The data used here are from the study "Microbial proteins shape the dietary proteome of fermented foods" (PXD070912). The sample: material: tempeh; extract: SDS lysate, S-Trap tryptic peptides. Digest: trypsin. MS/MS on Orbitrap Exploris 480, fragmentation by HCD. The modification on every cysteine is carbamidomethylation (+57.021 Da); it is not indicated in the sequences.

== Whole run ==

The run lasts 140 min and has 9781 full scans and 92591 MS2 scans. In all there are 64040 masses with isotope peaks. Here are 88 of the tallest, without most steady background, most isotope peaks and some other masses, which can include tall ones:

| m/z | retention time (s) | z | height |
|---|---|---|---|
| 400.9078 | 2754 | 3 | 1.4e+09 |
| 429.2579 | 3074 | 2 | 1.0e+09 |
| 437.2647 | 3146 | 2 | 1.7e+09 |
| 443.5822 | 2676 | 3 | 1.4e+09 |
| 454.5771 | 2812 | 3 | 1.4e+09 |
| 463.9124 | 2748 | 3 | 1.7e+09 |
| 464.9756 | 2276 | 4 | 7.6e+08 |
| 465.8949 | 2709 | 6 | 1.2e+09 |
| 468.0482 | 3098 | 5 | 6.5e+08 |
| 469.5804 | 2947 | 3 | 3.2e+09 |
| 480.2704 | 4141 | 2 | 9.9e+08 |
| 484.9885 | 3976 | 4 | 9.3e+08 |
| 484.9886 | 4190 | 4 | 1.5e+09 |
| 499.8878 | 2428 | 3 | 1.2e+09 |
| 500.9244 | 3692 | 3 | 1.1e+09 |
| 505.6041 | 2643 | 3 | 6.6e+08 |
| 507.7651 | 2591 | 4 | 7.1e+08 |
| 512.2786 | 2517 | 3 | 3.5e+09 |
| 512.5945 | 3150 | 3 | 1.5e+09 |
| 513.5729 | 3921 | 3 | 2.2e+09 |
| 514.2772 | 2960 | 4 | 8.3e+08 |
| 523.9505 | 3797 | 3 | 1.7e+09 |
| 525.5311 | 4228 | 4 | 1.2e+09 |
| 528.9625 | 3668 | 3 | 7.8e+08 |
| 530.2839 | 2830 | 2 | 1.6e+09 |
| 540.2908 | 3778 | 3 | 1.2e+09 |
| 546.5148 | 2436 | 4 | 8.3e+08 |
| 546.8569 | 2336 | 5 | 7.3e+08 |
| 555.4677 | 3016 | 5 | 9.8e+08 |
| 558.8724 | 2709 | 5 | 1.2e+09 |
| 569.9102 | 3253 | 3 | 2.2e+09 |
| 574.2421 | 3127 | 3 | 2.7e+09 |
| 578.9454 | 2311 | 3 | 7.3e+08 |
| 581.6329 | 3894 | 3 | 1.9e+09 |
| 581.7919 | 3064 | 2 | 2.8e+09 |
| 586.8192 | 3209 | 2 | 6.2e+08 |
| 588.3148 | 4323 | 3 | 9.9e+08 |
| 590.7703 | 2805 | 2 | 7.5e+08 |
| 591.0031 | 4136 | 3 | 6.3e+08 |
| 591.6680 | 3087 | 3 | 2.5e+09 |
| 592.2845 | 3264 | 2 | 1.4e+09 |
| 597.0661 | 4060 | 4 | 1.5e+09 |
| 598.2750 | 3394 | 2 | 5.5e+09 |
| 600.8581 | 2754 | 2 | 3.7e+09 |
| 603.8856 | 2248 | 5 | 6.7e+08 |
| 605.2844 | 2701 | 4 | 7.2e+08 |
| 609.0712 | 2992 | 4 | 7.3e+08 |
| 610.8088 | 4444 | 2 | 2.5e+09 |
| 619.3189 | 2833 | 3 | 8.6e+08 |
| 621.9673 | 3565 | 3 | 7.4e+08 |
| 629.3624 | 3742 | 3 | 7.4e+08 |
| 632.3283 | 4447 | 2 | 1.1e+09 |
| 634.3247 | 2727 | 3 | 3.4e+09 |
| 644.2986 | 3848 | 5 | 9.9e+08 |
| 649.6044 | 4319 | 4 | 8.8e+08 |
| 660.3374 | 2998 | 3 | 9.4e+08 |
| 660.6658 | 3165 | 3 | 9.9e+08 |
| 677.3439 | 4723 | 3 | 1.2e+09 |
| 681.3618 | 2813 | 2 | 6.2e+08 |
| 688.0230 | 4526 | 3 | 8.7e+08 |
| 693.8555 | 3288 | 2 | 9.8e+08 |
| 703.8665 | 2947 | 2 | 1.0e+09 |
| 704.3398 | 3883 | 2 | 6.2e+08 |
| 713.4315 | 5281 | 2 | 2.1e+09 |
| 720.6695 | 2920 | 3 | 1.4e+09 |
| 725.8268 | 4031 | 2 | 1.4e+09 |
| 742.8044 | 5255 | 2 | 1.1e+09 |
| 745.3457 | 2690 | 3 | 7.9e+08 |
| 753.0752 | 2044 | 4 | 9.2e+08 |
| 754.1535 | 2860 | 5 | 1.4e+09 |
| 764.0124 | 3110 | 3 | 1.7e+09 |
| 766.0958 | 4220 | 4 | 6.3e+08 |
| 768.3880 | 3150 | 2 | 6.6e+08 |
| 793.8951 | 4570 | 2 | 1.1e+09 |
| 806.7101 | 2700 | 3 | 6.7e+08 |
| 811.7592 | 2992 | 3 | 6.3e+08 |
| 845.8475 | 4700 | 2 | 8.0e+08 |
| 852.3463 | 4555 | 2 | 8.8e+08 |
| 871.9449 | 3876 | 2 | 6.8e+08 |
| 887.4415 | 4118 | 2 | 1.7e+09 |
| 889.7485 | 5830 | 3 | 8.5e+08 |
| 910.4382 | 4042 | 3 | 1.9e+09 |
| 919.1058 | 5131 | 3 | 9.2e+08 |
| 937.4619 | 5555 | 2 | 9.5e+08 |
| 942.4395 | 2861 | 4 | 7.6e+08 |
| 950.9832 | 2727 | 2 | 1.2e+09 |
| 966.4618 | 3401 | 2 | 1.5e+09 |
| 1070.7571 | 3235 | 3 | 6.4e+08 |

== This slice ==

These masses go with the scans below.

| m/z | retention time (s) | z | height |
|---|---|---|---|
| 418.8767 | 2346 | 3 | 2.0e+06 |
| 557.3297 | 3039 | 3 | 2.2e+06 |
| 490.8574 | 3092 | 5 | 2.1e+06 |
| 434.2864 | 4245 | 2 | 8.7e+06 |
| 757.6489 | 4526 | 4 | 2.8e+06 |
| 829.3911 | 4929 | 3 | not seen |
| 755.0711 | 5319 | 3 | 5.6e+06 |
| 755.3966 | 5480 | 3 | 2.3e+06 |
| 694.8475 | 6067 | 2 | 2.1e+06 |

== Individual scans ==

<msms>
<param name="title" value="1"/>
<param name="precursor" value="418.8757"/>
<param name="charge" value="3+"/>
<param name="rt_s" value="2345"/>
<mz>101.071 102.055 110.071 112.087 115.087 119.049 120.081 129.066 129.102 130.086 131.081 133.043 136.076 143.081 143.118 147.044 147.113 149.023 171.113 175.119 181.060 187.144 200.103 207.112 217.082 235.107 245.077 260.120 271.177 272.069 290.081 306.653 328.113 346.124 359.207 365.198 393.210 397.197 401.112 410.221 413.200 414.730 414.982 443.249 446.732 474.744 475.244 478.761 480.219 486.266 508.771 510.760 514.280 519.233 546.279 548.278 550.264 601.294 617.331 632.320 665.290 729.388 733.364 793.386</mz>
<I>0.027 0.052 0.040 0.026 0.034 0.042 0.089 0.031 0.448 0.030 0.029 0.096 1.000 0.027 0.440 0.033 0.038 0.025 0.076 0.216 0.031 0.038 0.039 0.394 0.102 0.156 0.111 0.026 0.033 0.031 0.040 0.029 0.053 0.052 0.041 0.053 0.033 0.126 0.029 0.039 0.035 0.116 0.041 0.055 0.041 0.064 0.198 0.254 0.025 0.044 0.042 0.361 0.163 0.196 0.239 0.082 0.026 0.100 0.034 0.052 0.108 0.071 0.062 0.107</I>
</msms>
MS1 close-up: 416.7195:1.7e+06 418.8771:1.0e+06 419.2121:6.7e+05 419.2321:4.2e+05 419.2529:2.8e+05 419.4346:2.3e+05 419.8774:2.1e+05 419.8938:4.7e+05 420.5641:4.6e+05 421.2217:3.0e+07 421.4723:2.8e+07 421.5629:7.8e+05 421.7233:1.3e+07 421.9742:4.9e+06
Likeliest peptide: YAAGVKDM[Oxidation]LDR
Chance of being right: 0.99
Alternatives: -
Peaks accounted for:
* 136.076 = imm(Y)
* 207.112 = a2
* 510.760 = y9++
* 478.761 = y9-CH4SO++
* 546.279 = y10++
* 175.119 = y1
* 475.244 = y8++
* 514.280 = y10-CH4SO++
* 235.107 = b2
* 397.197 = y6++
* 414.730 = y7-CH4SO++
* 665.290 = y5
* 793.386 = y6
* 601.294 = y5-CH4SO
* 729.388 = y6-CH4SO
* 365.198 = y6-CH4SO++
* 486.266 = y4-CH4SO
* 446.732 = y7++
* 200.103 = int. AAG
* 413.200 = parent-NH3+++
* 115.087 = int. AA-CO
* 129.066 = int. AG
* 101.071 = int. AG-CO
* 143.081 = int. AA
* 112.087 = imm(R-NH3)
* 550.264 = y4

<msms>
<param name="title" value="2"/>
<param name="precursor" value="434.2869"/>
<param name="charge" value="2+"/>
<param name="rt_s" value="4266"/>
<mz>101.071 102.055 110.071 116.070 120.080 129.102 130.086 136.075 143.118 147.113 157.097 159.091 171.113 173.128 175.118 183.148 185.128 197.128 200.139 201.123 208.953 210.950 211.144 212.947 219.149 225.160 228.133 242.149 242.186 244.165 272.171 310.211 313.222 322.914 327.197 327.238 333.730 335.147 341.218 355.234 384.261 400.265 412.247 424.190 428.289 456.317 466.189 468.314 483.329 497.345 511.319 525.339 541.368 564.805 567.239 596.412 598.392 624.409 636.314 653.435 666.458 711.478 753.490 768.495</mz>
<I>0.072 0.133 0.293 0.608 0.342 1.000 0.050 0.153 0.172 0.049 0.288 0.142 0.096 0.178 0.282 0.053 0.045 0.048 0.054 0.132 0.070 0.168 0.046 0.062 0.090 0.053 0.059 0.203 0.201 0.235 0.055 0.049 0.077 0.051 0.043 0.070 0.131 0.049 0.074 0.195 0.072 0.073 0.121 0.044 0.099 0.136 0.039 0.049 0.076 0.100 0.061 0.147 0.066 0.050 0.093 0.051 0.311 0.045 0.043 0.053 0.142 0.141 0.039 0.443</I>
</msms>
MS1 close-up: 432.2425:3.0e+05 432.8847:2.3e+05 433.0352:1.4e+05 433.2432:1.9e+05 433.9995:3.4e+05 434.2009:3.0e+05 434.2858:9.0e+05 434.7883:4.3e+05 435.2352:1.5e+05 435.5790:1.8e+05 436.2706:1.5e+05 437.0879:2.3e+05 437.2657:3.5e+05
Likeliest peptide: VGLAVALKP
Chance of being right: 0.90
Alternatives: -
Peaks accounted for:
* 129.102 = a2
* 116.070 = y1
* 768.495 = y8
* 598.392 = y6
* 157.097 = b2
* 244.165 = y2
* 242.149 = int. GLA
* 242.186 = a3
* 355.234 = int. LAVA
* 143.118 = int. GL-CO
* 711.478 = y7
* 428.289 = y4
* 171.113 = int. GL
* 313.222 = a4
* 483.329 = a6
* 341.218 = b4
* 511.319 = b6
* 596.412 = a7
* 185.128 = int. LA
* 624.409 = b7

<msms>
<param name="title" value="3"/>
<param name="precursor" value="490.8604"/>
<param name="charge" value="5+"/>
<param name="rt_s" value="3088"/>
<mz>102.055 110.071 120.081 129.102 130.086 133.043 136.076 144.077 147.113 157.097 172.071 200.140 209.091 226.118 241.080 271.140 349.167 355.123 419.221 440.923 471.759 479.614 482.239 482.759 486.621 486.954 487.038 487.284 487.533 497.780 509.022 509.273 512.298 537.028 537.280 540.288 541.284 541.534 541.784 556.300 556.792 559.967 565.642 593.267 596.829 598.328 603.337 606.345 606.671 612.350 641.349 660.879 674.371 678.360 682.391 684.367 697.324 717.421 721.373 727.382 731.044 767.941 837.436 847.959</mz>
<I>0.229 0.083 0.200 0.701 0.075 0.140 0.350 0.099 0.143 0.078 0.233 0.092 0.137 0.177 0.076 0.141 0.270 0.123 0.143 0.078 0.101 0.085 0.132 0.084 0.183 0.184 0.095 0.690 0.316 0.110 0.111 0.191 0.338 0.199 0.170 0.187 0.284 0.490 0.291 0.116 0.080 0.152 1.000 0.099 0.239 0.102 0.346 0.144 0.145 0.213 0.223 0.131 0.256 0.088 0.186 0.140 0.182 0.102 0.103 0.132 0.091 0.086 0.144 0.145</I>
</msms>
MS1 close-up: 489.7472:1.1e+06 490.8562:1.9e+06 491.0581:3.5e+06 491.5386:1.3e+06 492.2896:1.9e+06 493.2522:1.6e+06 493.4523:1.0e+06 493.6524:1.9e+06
Likeliest peptide: NGVEENICTLKLHENIARPSR
Chance of being right: 0.90
Alternatives: -
Peaks accounted for:
* 565.642 = y14+++
* 603.337 = y15+++
* 512.298 = y13+++
* 596.829 = y10++
* 172.071 = b2
* 102.055 = imm(E)
* 641.349 = y16+++
* 540.288 = y9++
* 847.959 = y14++
* 271.140 = b3
* 684.367 = y17+++
* 133.043 = imm(C(cam))
* 727.382 = y18+++
* 660.879 = y11++
* 717.421 = y12++
* 471.759 = y8++
* 144.077 = a2
* 767.941 = y13++
* 110.071 = imm(H)
* 440.923 = y11+++

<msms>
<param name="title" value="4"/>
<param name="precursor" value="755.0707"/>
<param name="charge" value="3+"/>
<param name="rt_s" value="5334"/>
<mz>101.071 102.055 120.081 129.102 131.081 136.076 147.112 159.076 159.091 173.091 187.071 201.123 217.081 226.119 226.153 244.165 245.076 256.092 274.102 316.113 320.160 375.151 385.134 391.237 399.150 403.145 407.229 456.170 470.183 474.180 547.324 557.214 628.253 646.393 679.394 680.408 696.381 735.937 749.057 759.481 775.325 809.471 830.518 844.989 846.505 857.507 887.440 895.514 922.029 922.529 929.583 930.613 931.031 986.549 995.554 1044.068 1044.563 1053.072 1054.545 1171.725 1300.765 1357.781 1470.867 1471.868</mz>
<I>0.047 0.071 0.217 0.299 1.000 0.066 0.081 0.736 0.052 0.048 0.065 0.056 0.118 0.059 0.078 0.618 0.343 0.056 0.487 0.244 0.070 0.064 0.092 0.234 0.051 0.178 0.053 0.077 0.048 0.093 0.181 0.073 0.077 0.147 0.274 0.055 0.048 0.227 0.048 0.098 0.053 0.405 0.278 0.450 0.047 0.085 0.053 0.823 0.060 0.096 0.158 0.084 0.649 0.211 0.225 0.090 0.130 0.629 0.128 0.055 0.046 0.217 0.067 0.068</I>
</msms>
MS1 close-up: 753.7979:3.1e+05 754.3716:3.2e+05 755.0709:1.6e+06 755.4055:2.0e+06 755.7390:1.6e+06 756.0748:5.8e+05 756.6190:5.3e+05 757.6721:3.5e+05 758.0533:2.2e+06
Likeliest peptide: SADEATAFIGENKVAIVGVFPK
Chance of being right: 0.99
Alternatives: -
Peaks accounted for:
* 131.081 = a2
* 895.514 = y17++
* 159.076 = b2
* 931.031 = y18++
* 1053.072 = y20++
* 244.165 = y2
* 274.102 = b3
* 844.989 = y16++
* 809.471 = y15++
* 245.076 = int. DE
* 129.102 = y1-H2O
* 830.518 = y8
* 679.394 = y13++
* 316.113 = int. ADE
* 391.237 = y3
* 735.937 = y14++
* 995.554 = y19++
* 120.081 = imm(F)
* 1357.781 = y13
* 986.549 = y19-H2O++
* 547.324 = y5
* 403.145 = b4
* 929.583 = y9
* 646.393 = y6
* 1044.563 = y20-NH3++
* 217.081 = int. DE-CO
* 759.481 = y7
* 922.529 = y18-NH3++
* 474.180 = b5
* 385.134 = b4-H2O
* 1044.068 = y20-H2O++
* 147.112 = y1
* 226.153 = y2-H2O
* 628.253 = b7-H2O
* 456.170 = b5-H2O
* 557.214 = b6-H2O
* 102.055 = imm(E)
* 320.160 = int. TAF
* 1471.868 = y14 13C
* 1470.867 = y14
* 187.071 = int. AD
* 375.151 = a4
* 922.029 = y18-H2O++
* 256.092 = b3-H2O
* 1171.725 = y11
* 775.325 = b8-H2O
* 749.057 = parent-H2O+++
* 173.091 = int. AT
* 1300.765 = y12

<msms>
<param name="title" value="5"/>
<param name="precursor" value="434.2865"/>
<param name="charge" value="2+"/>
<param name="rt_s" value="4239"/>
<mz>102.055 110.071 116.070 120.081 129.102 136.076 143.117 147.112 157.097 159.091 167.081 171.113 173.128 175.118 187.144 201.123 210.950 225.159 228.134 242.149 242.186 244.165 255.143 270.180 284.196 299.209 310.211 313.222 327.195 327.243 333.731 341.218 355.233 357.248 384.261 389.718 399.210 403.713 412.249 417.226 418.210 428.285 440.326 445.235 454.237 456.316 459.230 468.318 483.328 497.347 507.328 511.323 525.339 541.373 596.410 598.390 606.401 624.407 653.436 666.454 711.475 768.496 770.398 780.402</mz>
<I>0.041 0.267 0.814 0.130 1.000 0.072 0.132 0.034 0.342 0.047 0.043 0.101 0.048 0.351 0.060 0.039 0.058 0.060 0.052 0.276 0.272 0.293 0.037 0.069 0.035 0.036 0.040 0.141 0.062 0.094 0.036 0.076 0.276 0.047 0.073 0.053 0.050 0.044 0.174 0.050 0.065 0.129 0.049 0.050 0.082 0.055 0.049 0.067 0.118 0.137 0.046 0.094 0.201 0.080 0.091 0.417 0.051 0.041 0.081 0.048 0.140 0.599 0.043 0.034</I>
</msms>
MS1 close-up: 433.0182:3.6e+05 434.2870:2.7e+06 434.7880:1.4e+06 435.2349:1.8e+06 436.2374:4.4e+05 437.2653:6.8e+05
The same precursor as scan 2 and at about the same time. Shared peaks include that scan's b6, b7, y1, y2, y4, y6, y7 and y8.
Likeliest peptide: VGLAVALKP
Chance of being right: 0.90
Alternatives: -
Peaks accounted for:
* 129.102 = a2
* 116.070 = y1
* 768.496 = y8
* 598.390 = y6
* 157.097 = b2
* 244.165 = y2
* 242.149 = int. GLA
* 355.233 = int. LAVA
* 242.186 = a3
* 313.222 = a4
* 711.475 = y7
* 143.117 = int. GL-CO
* 428.285 = y4
* 483.328 = a6
* 171.113 = int. GL
* 511.323 = b6
* 596.410 = a7
* 341.218 = b4
* 270.180 = b3
* 606.401 = b7-H2O
* 357.248 = y3
* 624.407 = b7
* 284.196 = int. LAV

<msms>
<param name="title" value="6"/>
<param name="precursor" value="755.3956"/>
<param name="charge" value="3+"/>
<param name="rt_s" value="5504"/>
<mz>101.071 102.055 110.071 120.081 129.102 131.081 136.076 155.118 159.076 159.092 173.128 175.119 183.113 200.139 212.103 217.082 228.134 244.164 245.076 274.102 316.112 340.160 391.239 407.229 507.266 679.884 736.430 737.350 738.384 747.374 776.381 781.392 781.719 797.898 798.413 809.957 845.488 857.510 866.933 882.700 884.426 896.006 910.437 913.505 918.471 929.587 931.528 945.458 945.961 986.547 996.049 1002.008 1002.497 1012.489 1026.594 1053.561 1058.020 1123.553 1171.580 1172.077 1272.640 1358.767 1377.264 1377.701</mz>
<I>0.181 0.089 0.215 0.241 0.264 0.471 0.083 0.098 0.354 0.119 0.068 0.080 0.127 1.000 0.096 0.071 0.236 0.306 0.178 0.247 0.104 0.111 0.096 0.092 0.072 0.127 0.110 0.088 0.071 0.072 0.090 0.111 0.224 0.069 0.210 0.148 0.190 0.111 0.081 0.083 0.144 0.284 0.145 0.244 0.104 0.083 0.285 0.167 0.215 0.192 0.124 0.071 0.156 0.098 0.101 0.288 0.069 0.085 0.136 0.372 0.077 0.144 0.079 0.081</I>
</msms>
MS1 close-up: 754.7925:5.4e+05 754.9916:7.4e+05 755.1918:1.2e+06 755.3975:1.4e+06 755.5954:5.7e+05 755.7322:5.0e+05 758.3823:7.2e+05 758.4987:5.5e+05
Against scan 4, the neutral mass is about 0.97 Da heavier. The peaks in common include scan 4's b2, b3, y2, y3 and y9. Shifted by that mass, divided by the ion's charge: that scan's y13 to 1358.767, y13++ to 679.884, y14++ to 736.430, y15++ to 809.957, y16++ to 845.488.
Likeliest peptide: SADEATAFIGEN[Deamidated]KVAIVGVFPK
Chance of being right: 0.95
Alternatives: -
Peaks accounted for:
* 131.081 = a2
* 159.076 = b2
* 244.164 = y2
* 1053.561 = y20++
* 931.528 = y18++
* 896.006 = y17++
* 129.102 = y1-H2O
* 274.102 = b3
* 120.081 = imm(F)
* 845.488 = y16++
* 1002.497 = b20-NH3++
* 809.957 = y15++
* 1358.767 = y13
* 679.884 = y13++
* 996.049 = y19++
* 736.430 = y14++
* 316.112 = int. ADE
* 391.239 = y3
* 102.055 = imm(E)
* 929.587 = y9
* 1002.008 = b20-H2O++

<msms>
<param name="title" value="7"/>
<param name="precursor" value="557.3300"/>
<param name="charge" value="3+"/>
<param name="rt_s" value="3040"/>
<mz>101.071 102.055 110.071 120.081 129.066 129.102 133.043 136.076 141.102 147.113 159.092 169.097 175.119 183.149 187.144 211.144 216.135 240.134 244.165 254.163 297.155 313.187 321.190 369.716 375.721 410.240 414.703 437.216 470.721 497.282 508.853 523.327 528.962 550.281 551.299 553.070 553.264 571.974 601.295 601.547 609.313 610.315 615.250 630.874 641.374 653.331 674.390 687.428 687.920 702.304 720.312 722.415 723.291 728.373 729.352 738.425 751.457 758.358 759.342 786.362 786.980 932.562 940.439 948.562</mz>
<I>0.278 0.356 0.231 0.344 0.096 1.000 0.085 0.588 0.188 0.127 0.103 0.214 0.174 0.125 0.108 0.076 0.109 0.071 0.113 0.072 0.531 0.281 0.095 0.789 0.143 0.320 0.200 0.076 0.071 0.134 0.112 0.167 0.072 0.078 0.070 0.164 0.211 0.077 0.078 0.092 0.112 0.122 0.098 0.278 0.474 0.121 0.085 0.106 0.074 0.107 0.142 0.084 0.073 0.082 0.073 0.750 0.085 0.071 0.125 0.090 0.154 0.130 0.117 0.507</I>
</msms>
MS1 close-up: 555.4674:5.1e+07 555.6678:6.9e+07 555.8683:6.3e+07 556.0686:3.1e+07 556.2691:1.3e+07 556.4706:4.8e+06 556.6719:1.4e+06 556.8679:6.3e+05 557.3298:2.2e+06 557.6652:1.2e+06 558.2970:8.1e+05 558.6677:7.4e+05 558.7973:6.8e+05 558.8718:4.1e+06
Likeliest peptide: PAQLPSKPLPPAQAVR
Chance of being right: 0.90
Alternatives: -
Peaks accounted for:
* 369.716 = y7++
* 738.425 = y7
* 297.155 = b3
* 948.562 = y9
* 641.374 = y6
* 410.240 = b4
* 313.187 = int. AQL
* 630.874 = y12++
* 101.071 = imm(Q)
* 169.097 = b2
* 141.102 = a2
* 175.119 = y1
* 523.327 = int. PSKPL
* 932.562 = b9
* 321.190 = y6++
* 722.415 = b7

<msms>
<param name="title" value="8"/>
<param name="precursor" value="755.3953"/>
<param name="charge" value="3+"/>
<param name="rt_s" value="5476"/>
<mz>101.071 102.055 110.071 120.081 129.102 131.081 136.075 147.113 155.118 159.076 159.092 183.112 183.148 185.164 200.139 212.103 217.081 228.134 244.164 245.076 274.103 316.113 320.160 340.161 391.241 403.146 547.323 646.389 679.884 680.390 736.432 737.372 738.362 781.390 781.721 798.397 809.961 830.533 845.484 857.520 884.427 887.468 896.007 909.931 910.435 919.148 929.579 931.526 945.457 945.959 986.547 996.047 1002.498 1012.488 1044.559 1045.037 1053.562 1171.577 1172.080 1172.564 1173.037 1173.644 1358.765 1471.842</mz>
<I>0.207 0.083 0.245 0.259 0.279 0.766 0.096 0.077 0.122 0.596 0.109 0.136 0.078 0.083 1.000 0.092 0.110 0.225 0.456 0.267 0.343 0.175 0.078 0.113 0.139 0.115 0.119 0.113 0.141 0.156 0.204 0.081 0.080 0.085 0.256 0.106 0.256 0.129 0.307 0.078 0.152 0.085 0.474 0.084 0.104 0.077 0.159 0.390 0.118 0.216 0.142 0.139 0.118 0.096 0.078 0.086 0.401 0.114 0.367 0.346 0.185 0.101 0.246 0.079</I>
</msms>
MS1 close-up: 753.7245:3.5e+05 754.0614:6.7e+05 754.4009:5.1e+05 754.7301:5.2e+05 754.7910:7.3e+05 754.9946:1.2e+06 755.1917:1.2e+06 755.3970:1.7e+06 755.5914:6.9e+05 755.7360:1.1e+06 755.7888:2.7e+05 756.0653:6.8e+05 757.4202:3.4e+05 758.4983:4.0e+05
Same precursor as scan 6 and at about the same time. The peaks in common include that scan's y13++, y14++, y15++, y16++, y17++, y18++, y19++ and y20++.
Likeliest peptide: SADEATAFIGEN[Deamidated]KVAIVGVFPK
Chance of being right: 0.95
Alternatives: -
Peaks accounted for:
* 131.081 = a2
* 159.076 = b2
* 896.007 = y17++
* 244.164 = y2
* 1053.562 = y20++
* 931.526 = y18++
* 274.103 = b3
* 845.484 = y16++
* 129.102 = y1-H2O
* 245.076 = int. DE
* 120.081 = imm(F)
* 809.961 = y15++
* 1358.765 = y13
* 736.432 = y14++
* 316.113 = int. ADE
* 929.579 = y9
* 680.390 = y13++ 13C
* 679.884 = y13++
* 996.047 = y19++
* 547.323 = y5
* 1002.498 = b20-NH3++
* 403.146 = b4
* 646.389 = y6
* 217.081 = int. DE-CO
* 1045.037 = y20-NH3++
* 102.055 = imm(E)
* 1471.842 = y14
* 1044.559 = y20-H2O++
* 320.160 = int. TAF
* 147.113 = y1

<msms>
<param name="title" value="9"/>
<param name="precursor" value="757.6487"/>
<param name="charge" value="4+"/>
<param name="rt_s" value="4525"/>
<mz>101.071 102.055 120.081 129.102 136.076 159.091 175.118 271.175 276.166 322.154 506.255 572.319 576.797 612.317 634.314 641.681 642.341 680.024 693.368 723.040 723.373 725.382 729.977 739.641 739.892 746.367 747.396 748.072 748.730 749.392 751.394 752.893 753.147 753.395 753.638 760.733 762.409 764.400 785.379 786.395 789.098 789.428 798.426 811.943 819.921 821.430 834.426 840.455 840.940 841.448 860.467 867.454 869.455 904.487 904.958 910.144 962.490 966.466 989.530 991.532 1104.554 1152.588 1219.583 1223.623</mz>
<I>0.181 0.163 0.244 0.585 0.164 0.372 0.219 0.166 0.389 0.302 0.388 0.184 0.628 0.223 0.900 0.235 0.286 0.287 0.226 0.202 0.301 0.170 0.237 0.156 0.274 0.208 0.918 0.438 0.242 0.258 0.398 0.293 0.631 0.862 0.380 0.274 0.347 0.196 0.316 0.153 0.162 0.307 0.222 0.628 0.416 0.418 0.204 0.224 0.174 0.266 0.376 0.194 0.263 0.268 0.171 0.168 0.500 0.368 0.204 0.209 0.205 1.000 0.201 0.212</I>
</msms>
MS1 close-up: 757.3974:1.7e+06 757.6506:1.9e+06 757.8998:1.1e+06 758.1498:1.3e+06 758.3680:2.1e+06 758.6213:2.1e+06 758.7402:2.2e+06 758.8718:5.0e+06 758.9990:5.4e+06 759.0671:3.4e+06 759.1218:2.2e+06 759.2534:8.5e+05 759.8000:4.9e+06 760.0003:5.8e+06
Likeliest peptide: AGGLQDKDGGIRELLVGKDDELLETETR
Chance of being right: 0.90
Alternatives: -
Peaks accounted for:
* 753.395 = parent-NH3++++
* 753.147 = parent-H2O++++
* 811.943 = b16++
* 276.166 = y2
* 506.255 = y4
* 762.409 = b15++
* 785.379 = b8
* 723.373 = b21+++ 13C
* 680.024 = b20+++
* 760.733 = b22+++
* 841.448 = b24+++
* 641.681 = b19+++
* 840.455 = b17++
* 798.426 = b23+++
* 175.118 = y1
* 723.040 = b21+++
* 101.071 = a2
* 102.055 = imm(E)

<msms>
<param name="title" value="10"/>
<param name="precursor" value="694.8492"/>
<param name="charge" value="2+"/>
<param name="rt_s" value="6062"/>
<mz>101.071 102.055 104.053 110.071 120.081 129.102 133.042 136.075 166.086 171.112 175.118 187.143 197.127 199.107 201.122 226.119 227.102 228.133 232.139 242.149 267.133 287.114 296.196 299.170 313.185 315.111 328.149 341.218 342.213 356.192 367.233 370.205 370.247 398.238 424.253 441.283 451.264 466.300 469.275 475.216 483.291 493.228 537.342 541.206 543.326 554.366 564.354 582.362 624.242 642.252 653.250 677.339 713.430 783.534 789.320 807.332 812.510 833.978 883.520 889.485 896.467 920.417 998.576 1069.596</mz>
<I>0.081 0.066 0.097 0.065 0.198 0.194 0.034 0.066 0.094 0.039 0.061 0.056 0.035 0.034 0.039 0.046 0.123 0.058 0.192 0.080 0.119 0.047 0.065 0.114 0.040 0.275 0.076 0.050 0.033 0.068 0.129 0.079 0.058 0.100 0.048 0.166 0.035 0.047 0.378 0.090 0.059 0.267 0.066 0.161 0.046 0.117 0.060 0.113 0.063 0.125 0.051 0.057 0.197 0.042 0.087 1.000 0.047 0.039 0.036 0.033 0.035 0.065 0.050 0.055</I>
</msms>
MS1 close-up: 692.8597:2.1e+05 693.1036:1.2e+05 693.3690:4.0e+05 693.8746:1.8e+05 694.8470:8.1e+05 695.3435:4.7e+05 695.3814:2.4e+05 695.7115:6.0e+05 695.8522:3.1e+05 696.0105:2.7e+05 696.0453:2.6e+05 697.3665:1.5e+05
Likeliest peptide: GALGVAIPGCPETF
Chance of being right: 0.99
Alternatives: -
Peaks accounted for:
* 807.332 = y7
* 469.275 = b6
* 315.111 = int. PGC
* 493.228 = y4
* 120.081 = imm(F)
* 441.283 = a6
* 541.206 = int. PGCPE
* 642.252 = int. PGCPET
* 227.102 = int. PE
* 267.133 = y2
* 554.366 = a7
* 299.170 = b4
* 582.362 = b7
* 398.238 = b5
* 166.086 = y1
* 475.216 = y4-H2O
* 789.320 = y7-H2O
* 101.071 = a2
* 242.149 = b3
* 328.149 = int. PET
* 102.055 = imm(E)
* 920.417 = y8
* 564.354 = b7-H2O
* 228.133 = int. GVA
* 341.218 = int. ALGV
* 171.112 = int. LG
* 896.467 = b10
* 451.264 = b6-H2O
* 133.042 = imm(C(cam))
* 199.107 = int. PE-CO

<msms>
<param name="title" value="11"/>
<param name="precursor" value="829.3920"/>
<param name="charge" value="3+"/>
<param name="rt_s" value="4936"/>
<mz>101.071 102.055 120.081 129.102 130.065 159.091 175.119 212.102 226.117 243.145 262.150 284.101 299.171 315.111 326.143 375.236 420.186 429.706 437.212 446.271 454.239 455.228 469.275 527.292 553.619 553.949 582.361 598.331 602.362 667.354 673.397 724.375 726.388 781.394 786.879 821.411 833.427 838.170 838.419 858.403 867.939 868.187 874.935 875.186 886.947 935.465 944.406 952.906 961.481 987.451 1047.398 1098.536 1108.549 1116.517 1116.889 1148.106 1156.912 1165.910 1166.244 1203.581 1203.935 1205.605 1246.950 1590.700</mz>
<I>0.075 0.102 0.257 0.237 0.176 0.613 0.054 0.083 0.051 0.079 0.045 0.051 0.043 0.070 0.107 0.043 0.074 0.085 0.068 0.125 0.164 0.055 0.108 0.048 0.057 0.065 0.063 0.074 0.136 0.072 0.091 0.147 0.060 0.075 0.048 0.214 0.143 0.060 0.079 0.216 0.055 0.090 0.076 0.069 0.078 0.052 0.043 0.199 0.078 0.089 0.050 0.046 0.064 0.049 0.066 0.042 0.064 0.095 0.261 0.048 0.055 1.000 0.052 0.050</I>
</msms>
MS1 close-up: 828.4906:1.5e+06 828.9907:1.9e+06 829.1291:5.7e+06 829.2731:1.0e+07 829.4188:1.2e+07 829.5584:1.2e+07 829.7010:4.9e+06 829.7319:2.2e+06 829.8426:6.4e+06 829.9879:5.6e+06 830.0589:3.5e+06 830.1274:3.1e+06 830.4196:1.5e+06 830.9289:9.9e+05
Compared with scan 10, this peptide measures about 1097.47 Da heavier. Shared peaks include scan 10's b4, b6 and b7. Shifted by that mass: that scan's y4 to 1590.700 (y13 here).
Likeliest peptide: GALGVAIPGCPETFEEPQEQSNR
Chance of being right: 0.90
Alternatives: -
Peaks accounted for:
* 1205.605 = b13-H2O
* 120.081 = imm(F)
* 858.403 = y7
* 952.906 = y16++
* 469.275 = b6
* 102.055 = imm(E)
* 987.451 = y8
* 429.706 = y7++
* 101.071 = a2
* 315.111 = int. PGC
* 582.361 = b7
* 175.119 = y1
* 1590.700 = y13
* 299.171 = b4

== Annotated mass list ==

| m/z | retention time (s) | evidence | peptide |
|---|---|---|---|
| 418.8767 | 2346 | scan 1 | YAAGVKDM[Oxidation]LDR |
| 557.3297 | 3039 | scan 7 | PAQLPSKPLPPAQAVR |
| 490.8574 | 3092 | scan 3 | NGVEENICTLKLHENIARPSR |
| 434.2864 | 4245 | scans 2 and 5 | VGLAVALKP |
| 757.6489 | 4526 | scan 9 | AGGLQDKDGGIRELLVGKDDELLETETR |
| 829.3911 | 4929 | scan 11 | GALGVAIPGCPETFEEPQEQSNR |
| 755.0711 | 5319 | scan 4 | SADEATAFIGENKVAIVGVFPK |
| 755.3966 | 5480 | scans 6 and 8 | SADEATAFIGEN[Deamidated]KVAIVGVFPK |
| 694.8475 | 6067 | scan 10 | GALGVAIPGCPETF |